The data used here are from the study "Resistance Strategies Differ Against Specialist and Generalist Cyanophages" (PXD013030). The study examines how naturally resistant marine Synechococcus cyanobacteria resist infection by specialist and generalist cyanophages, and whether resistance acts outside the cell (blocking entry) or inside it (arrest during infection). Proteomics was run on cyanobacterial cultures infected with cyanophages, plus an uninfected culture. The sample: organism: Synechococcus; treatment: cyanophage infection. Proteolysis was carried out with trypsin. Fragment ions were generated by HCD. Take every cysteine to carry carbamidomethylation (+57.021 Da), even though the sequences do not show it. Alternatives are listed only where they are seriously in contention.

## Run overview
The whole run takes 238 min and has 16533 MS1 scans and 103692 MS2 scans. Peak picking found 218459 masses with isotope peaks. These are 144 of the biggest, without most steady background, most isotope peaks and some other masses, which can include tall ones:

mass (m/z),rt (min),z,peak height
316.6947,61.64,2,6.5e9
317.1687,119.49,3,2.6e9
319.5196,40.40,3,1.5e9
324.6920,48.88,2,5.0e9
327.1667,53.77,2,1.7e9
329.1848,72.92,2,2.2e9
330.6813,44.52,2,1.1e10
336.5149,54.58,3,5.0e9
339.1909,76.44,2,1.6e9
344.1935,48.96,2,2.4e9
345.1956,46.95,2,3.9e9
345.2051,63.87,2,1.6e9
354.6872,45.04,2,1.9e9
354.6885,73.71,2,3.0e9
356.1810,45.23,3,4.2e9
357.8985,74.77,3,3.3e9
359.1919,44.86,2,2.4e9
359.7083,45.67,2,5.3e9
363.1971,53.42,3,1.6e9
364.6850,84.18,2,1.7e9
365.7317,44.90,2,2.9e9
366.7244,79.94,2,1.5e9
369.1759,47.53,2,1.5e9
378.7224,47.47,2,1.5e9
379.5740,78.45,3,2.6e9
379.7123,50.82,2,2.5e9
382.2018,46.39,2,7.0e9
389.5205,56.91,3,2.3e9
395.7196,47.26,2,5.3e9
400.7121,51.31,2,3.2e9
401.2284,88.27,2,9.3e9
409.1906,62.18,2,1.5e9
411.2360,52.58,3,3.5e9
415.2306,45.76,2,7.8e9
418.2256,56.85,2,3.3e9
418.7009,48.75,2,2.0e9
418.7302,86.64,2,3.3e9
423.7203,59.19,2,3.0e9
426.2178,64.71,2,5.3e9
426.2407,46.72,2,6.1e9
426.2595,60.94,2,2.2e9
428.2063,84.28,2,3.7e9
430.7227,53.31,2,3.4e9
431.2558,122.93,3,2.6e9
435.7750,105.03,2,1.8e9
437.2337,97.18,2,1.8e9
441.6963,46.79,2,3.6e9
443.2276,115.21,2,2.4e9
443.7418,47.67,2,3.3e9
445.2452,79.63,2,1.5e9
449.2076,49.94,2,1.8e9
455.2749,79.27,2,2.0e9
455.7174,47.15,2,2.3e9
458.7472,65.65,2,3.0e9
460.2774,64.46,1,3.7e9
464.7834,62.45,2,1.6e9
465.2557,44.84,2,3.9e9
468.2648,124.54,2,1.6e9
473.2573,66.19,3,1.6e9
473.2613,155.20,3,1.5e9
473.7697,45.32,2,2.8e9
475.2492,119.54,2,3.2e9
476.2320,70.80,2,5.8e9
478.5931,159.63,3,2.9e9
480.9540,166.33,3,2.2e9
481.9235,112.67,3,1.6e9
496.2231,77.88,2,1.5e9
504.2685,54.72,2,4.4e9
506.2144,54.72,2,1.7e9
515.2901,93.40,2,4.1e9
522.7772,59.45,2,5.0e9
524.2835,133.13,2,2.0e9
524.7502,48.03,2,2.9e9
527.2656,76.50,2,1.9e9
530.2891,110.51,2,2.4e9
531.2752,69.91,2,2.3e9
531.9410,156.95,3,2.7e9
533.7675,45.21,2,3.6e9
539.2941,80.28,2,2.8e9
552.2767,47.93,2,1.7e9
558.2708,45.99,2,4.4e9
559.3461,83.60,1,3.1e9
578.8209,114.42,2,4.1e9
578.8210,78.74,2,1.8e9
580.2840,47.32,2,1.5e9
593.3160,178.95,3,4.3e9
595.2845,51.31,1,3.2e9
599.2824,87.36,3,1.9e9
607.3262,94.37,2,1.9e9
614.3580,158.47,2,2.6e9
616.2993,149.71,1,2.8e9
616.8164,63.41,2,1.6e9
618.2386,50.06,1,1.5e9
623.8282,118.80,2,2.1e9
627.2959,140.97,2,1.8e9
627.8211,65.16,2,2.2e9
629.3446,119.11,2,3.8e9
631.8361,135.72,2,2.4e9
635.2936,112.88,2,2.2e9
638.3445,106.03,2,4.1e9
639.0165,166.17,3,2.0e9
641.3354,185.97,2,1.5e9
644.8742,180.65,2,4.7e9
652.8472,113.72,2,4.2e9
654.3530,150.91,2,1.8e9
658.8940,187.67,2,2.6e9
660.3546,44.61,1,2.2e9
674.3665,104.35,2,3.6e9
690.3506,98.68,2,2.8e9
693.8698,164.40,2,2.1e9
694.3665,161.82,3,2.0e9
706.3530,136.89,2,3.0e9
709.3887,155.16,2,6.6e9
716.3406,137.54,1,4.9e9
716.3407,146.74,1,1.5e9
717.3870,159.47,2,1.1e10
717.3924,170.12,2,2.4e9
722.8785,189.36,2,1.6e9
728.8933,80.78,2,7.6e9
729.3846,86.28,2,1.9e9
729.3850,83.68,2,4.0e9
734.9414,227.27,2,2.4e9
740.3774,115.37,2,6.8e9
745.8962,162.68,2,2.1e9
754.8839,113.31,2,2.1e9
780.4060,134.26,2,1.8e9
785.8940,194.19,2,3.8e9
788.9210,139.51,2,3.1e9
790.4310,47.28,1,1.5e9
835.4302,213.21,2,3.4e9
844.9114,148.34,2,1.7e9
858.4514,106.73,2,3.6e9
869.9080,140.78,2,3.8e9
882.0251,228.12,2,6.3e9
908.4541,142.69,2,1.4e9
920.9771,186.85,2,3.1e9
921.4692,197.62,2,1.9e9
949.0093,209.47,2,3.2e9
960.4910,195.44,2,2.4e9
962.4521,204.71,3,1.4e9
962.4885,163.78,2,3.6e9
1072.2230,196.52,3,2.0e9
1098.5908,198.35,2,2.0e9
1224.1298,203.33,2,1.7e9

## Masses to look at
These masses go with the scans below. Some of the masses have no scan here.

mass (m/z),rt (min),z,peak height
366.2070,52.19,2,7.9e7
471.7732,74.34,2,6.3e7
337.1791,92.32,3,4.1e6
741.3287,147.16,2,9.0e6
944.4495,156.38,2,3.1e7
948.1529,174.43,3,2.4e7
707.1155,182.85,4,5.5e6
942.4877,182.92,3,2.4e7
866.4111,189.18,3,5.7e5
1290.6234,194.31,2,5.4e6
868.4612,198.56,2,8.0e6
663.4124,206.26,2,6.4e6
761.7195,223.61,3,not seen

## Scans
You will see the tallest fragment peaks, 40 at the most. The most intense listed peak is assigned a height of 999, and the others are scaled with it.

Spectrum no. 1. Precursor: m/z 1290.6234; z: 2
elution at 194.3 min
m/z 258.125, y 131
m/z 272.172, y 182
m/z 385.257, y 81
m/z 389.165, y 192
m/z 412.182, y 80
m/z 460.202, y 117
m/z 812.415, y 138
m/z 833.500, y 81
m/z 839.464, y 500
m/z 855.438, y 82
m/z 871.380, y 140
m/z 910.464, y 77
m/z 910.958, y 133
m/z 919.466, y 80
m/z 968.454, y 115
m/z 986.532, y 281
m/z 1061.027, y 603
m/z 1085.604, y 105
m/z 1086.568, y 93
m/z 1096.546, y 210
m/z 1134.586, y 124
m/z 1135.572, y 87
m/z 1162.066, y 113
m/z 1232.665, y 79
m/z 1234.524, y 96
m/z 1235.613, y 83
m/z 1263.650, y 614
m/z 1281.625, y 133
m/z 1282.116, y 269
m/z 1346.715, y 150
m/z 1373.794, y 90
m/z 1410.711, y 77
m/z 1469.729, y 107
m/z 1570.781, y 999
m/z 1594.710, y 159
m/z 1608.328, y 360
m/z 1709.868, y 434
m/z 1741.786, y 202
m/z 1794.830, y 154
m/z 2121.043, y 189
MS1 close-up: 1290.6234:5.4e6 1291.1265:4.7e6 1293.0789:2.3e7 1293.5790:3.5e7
Best hit: AWMAPADQPHENFVFPEEVLPR (99%)
Peak annotations: 258.125: b2, 272.172: y2, 385.257: y3, 389.165: b3, 412.182: int(PADQ), 460.202: b4, 839.464: y7, 855.438: y14++, 871.380: b8, 910.464: y15-H2O++, 910.958: y15-NH3++, 919.466: y15++, 986.532: y8, 1061.027: y18++, 1085.604: y9, 1096.546: y19++, 1162.066: y20++, 1232.665: y10, 1234.524: b11, 1281.625: precursor-H2O++, 1282.116: precursor-NH3++, 1346.715: y11, 1594.710: b14, 1709.868: y14, 1741.786: b15, 2121.043: y18

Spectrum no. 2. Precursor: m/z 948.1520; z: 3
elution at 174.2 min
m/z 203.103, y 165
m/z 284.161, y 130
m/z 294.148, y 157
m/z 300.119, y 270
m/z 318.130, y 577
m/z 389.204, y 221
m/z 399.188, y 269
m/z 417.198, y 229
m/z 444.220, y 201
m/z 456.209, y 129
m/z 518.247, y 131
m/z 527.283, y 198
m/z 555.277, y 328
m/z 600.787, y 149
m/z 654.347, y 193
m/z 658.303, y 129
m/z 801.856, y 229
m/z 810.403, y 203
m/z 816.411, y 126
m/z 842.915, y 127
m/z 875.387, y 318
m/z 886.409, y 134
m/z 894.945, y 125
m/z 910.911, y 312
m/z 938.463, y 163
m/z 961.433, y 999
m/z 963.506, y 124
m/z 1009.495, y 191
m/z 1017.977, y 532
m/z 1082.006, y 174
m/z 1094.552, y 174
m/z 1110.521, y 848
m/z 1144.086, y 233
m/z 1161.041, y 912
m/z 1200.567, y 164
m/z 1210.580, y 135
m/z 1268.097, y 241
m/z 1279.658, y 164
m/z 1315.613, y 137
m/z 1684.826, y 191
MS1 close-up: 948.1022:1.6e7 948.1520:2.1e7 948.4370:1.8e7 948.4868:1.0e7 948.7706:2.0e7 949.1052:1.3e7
Best hit: SPVDGVVFDLKPTATGFTAQSTQTVM[Oxidation]K selected as M+1 (90%)
Peak annotations: 284.161: b3, 294.148: y2, 399.188: b4, 456.209: b5, 527.283: a6, 555.277: b6, 654.347: b7, 810.403: y7, 842.915: y16++, 938.463: y8, 963.506: y18++, 1009.495: y9, 1094.552: y20++, 1144.086: y21++, 1684.826: y16

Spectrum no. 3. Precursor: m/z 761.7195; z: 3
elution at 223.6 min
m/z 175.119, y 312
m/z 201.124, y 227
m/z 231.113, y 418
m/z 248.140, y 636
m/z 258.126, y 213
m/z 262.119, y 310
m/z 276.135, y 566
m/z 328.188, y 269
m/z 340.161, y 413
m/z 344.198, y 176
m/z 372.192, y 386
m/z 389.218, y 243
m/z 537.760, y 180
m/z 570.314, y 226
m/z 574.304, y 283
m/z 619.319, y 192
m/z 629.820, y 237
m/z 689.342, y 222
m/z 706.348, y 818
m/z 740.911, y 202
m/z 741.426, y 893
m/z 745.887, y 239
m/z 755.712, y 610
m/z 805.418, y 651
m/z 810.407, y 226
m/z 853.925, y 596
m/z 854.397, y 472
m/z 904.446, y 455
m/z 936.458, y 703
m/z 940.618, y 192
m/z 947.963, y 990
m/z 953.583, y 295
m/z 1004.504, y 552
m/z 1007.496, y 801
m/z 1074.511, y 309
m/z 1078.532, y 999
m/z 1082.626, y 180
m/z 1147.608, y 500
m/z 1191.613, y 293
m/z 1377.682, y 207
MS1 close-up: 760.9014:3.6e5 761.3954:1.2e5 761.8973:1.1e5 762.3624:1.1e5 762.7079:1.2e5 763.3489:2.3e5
Best hit: QFISTSEIDALAAMVSDSNKR (99%)
Peak annotations: 175.119: y1, 201.124: int(IS), 248.140: a2, 258.126: b2-H2O, 276.135: b2, 372.192: b3-NH3, 389.218: b3, 619.319: y5, 689.342: y13++, 706.348: y6, 745.887: y14++, 755.712: precursor-H2O+++, 805.418: y7, 810.407: y15++, 853.925: y16++, 904.446: y17++, 936.458: y8, 947.963: y18++, 1004.504: y19++, 1007.496: y9, 1074.511: b10-H2O, 1078.532: y10, 1191.613: y11, 1377.682: y13

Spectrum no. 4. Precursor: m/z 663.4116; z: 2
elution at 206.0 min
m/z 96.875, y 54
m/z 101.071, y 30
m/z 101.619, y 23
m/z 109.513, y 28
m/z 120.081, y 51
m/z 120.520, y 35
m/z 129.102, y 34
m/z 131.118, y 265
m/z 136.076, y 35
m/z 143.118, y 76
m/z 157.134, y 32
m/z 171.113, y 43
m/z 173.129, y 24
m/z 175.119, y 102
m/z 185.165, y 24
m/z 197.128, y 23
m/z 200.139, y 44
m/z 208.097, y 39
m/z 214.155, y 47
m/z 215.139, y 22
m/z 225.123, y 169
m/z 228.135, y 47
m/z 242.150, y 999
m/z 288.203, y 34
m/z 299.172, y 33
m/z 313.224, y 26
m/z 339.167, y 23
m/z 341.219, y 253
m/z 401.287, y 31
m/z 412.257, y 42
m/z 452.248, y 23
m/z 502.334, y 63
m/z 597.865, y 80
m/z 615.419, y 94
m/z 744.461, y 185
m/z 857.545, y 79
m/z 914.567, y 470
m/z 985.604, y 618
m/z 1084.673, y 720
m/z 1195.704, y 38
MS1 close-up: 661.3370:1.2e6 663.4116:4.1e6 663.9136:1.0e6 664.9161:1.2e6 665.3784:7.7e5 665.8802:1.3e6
Best hit: LQVAGLEITLIR (99%)
Peak annotations: 101.071: imm Q, 143.118: int(VA-CO), 171.113: int(VA), 175.119: y1, 197.128: int(IT-H2O), 200.139: int(QV-CO), 214.155: a2, 215.139: int(IT), 225.123: b2-NH3, 228.135: int(QV), 242.150: b2, 288.203: y2, 299.172: int(QVA), 313.224: a3, 341.219: b3, 401.287: y3, 412.257: b4, 452.248: b5-NH3, 502.334: y4, 597.865: y11-H2O++, 615.419: y5, 744.461: y6, 857.545: y7, 914.567: y8, 985.604: y9, 1084.673: y10, 1195.704: y11-NH3

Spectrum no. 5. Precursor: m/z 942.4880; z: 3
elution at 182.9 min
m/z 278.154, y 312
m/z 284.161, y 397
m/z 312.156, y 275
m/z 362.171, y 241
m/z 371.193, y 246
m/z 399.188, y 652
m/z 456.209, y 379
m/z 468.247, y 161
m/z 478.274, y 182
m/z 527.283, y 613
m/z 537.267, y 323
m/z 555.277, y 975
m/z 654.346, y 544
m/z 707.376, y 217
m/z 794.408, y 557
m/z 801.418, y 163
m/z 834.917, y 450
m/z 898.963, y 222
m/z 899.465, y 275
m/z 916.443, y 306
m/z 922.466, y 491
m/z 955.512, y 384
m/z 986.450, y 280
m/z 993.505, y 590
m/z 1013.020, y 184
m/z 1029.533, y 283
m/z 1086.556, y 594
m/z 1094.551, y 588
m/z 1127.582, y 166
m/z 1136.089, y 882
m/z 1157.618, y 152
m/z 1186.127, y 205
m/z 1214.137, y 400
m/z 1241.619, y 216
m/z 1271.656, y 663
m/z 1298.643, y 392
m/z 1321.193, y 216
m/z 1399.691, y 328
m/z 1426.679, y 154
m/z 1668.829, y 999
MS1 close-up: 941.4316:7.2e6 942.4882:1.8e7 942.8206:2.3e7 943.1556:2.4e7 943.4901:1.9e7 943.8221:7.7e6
Best hit: SPVDGVVFDLKPTATGFTAQSTQTVMK (99%)
Peak annotations: 278.154: y2, 284.161: b3, 312.156: int(PVD), 362.171: int(VFD), 371.193: a4, 399.188: b4, 456.209: b5, 468.247: int(PVDGV), 478.274: y4, 527.283: a6, 537.267: b6-H2O, 555.277: b6, 654.346: b7, 707.376: y6, 794.408: y7, 801.418: b8, 834.917: y16++, 898.963: y17++, 899.465: y17++ isotope, 916.443: b9, 922.466: y8, 955.512: y18++, 993.505: y9, 1013.020: y19++, 1029.533: b10, 1086.556: y20++, 1094.551: y10, 1127.582: y21-NH3++, 1136.089: y21++, 1157.618: b11, 1214.137: y23++, 1241.619: y11, 1271.656: y24++, 1298.643: y12, 1321.193: y25++, 1399.691: y13, 1668.829: y16

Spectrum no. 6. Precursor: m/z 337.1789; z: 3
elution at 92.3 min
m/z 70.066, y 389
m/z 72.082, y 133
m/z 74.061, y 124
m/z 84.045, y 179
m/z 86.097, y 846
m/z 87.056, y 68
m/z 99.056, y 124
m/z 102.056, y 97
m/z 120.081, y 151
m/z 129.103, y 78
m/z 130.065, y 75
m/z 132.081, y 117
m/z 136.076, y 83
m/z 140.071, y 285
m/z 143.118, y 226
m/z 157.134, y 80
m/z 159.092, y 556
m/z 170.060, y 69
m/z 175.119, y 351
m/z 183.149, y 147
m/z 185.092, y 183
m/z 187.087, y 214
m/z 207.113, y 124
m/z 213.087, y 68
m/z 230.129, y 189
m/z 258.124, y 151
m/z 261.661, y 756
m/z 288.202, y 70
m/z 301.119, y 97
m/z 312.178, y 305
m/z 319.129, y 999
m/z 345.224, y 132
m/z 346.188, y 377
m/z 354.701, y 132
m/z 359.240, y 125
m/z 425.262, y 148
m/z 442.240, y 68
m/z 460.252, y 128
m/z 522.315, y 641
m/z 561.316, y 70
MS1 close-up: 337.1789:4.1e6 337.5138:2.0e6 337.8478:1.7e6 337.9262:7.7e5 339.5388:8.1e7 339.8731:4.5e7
Best hit: ETAWPIHR (99%)
Peak annotations: 70.066: imm P, 74.061: imm T, 84.045: imm E-H2O, 86.097: imm L/I, 102.056: a1, 159.092: imm W, 175.119: y1, 213.087: b2-H2O, 230.129: int(AW-CO), 258.124: int(AW), 261.661: y4++, 312.178: y2, 346.188: y5-NH3++, 354.701: y5++, 425.262: y3, 522.315: y4

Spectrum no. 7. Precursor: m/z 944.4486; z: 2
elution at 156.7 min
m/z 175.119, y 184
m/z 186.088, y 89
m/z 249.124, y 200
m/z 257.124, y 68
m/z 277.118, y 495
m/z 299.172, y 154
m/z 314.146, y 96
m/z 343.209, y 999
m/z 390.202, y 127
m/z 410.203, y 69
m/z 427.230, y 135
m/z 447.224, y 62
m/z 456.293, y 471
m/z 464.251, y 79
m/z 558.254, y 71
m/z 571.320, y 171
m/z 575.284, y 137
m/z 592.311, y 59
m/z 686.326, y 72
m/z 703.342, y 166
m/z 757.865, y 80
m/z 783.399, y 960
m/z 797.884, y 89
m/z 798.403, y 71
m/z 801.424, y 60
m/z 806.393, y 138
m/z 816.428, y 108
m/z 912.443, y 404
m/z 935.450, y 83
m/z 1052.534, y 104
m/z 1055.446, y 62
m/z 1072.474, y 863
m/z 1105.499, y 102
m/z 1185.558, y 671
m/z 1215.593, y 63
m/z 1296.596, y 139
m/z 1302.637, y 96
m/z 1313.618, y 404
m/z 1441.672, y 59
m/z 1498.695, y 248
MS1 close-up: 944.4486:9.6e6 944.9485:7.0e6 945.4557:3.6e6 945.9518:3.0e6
Best hit: FELGQQLCEPDDIPAR (99%)
Peak annotations: 175.119: y1, 186.088: int(GQ), 249.124: a2, 257.124: int(QQ), 277.118: b2, 299.172: int(LGQ), 314.146: int(GQQ), 343.209: y3, 390.202: b3, 427.230: int(LGQQ), 447.224: b4, 456.293: y4, 558.254: b5-NH3, 571.320: y5, 575.284: b5, 703.342: b6, 783.399: y7, 797.884: y14-NH3++, 806.393: y14++, 816.428: b7, 912.443: y8, 935.450: precursor-H2O++, 1055.446: y9-NH3, 1072.474: y9, 1105.499: b9, 1185.558: y10, 1296.596: y11-NH3, 1313.618: y11, 1441.672: y12, 1498.695: y13

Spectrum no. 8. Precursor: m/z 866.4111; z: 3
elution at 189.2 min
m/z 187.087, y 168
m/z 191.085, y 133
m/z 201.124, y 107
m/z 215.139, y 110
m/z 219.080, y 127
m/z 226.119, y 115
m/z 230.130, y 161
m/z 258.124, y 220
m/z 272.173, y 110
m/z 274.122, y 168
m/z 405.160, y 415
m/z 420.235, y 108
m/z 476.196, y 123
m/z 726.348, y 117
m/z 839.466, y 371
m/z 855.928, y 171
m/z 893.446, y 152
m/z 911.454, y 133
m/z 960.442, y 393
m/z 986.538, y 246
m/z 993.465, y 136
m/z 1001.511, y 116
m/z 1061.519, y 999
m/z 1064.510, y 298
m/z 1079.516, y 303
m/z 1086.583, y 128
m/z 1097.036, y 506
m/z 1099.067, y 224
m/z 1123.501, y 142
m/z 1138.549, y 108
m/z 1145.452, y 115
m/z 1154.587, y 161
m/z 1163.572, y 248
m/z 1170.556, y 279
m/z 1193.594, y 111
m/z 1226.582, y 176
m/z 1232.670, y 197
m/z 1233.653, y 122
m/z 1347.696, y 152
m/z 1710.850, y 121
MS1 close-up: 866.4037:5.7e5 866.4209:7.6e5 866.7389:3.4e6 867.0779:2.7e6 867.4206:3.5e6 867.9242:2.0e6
Against scan 1, this peptide measures about 16.98 Da heavier. Shared peaks include scan 1's b2, y2, y7, y8 and y10. Shifted by that mass, divided by the ion's charge: scan 1's y20++ to 1170.556.
Best hit: AWM[Oxidation]APADQPHEN[Deamidated]FVFPEEVLPR (55%)
Peak annotations: 191.085: int(M[Oxidation]A-CO), 219.080: int(M[Oxidation]A), 226.119: int(QP), 230.130: a2, 258.124: b2, 272.173: y2, 405.160: b3, 420.235: y7++, 476.196: b4, 839.466: y7, 855.928: y14++, 911.454: y15-NH3++, 986.538: y8, 1061.519: y18++, 1097.036: y19++, 1138.549: y20-CH4SO++, 1170.556: y20++, 1232.670: y10, 1347.696: y11, 1710.850: y14

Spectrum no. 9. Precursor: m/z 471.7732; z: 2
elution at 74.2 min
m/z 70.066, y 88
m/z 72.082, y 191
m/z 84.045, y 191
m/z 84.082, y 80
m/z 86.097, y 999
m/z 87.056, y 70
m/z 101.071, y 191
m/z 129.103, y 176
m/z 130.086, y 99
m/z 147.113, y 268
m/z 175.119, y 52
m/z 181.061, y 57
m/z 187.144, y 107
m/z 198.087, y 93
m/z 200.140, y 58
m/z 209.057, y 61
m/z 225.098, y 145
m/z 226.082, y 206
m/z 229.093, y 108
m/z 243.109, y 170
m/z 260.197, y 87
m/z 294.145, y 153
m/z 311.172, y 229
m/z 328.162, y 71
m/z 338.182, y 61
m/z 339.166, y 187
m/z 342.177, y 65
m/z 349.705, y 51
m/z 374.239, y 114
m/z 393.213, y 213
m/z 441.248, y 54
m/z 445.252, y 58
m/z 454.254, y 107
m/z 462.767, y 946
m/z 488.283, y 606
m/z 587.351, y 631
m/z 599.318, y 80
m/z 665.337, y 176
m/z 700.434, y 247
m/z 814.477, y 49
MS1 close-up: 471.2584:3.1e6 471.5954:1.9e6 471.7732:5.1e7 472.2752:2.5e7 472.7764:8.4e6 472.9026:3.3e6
Best hit: QNIVNNIK (99%)
Peak annotations: 72.082: imm V, 84.045: imm Q-NH3, 84.082: imm K-NH3, 86.097: imm L/I, 87.056: imm N, 101.071: a1, 129.103: y1-H2O, 130.086: y1-NH3, 147.113: y1, 225.098: b2-H2O, 226.082: b2-NH3, 229.093: int(NN), 243.109: b2, 260.197: y2, 328.162: int(VNN), 338.182: b3-H2O, 339.166: b3-NH3, 342.177: int(NNI), 374.239: y3, 441.248: int(NIVN), 462.767: precursor-H2O++, 488.283: y4, 587.351: y5, 665.337: b6-H2O, 700.434: y6, 814.477: y7

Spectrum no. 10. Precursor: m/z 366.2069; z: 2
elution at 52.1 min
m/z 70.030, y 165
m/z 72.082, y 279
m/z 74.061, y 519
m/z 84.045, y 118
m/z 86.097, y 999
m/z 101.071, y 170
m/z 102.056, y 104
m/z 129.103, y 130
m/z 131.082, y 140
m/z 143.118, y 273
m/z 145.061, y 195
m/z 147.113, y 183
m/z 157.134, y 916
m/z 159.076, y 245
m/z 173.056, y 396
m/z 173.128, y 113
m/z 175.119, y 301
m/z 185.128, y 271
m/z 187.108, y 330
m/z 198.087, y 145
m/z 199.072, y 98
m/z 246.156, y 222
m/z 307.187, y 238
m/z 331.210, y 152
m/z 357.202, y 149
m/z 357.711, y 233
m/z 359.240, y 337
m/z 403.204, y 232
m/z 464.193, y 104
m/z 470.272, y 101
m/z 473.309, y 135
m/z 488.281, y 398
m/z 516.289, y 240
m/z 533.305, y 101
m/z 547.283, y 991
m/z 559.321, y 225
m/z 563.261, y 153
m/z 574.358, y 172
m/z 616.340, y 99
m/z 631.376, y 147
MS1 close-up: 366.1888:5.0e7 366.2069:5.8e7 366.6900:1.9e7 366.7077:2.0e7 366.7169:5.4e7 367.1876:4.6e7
Best hit: ALSEGVR (45%)
Peak annotations: 72.082: imm V, 84.045: imm E-H2O, 86.097: imm L/I, 102.056: imm E, 157.134: a2, 175.119: y1, 185.128: b2, 331.210: y3, 357.202: precursor-H2O++, 547.283: y5

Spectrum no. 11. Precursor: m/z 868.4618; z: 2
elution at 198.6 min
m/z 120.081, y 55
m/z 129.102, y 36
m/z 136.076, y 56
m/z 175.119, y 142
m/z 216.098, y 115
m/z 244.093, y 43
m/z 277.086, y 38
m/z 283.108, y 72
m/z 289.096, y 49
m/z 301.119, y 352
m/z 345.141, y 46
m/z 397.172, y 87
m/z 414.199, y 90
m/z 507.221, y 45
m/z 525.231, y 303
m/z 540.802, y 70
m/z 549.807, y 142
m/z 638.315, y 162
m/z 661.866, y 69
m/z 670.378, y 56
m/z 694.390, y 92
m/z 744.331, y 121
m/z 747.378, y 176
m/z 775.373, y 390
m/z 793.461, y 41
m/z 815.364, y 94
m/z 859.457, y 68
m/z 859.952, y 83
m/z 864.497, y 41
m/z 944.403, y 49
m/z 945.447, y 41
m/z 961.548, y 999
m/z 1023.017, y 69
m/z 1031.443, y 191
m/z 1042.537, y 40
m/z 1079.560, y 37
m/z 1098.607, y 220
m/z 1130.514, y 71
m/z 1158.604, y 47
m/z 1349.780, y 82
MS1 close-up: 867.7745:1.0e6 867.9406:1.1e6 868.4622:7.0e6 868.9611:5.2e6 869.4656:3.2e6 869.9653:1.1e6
Best hit: [Gln->pyro-Glu]-QGLDQLHPAVTAFLSR (99%)
Peak annotations: 120.081: imm F, 175.119: y1, 216.098: int(DQ-CO), 244.093: int(DQ), 397.172: b4, 414.199: int(GLDQ), 507.221: b5-H2O, 525.231: b5, 540.802: y10-H2O++, 549.807: y10++, 638.315: b6, 661.866: y12-NH3++, 670.378: y12++, 694.390: y6, 747.378: a7, 775.373: b7, 793.461: y7, 859.457: precursor-H2O++, 859.952: precursor-NH3++, 864.497: y8, 961.548: y9, 1042.537: b10, 1098.607: y10

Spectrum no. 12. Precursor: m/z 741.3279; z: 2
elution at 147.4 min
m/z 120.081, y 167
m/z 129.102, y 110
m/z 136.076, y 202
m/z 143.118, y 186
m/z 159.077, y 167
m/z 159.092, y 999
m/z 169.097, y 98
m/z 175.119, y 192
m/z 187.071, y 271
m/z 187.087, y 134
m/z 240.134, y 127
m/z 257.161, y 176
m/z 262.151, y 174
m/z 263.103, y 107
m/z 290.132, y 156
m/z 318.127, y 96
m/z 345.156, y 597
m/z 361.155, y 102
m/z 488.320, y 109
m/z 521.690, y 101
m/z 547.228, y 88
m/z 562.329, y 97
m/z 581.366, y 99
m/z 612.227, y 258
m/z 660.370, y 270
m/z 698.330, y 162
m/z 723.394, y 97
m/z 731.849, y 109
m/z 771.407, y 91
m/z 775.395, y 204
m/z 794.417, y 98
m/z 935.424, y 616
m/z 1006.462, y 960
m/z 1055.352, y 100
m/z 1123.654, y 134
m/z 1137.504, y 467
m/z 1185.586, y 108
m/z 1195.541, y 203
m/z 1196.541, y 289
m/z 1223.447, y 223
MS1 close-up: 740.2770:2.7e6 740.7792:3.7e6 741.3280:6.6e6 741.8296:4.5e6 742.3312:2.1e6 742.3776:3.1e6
Best hit: SAWMACDGDLISR (99%)
Peak annotations: 159.077: b2, 159.092: imm W, 175.119: y1, 262.151: y2, 290.132: int(WM-CO), 318.127: int(WM), 345.156: b3, 488.320: y4, 547.228: b5, 660.370: y6, 775.395: y7, 935.424: y8, 1006.462: y9, 1137.504: y10

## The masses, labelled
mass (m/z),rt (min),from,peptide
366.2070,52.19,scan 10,ALSEGVR (only a guess)
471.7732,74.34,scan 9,QNIVNNIK
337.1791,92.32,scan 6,ETAWPIHR
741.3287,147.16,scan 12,SAWMACDGDLISR
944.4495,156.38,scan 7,FELGQQLCEPDDIPAR
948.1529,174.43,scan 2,SPVDGVVFDLKPTATGFTAQSTQTVM[Oxidation]K selected as M+1
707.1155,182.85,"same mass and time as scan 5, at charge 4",SPVDGVVFDLKPTATGFTAQSTQTVMK
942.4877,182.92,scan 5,SPVDGVVFDLKPTATGFTAQSTQTVMK
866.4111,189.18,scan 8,AWM[Oxidation]APADQPHEN[Deamidated]FVFPEEVLPR (uncertain)
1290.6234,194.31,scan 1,AWMAPADQPHENFVFPEEVLPR
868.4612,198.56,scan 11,[Gln->pyro-Glu]-QGLDQLHPAVTAFLSR
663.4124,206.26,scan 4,LQVAGLEITLIR
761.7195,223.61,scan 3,QFISTSEIDALAAMVSDSNKR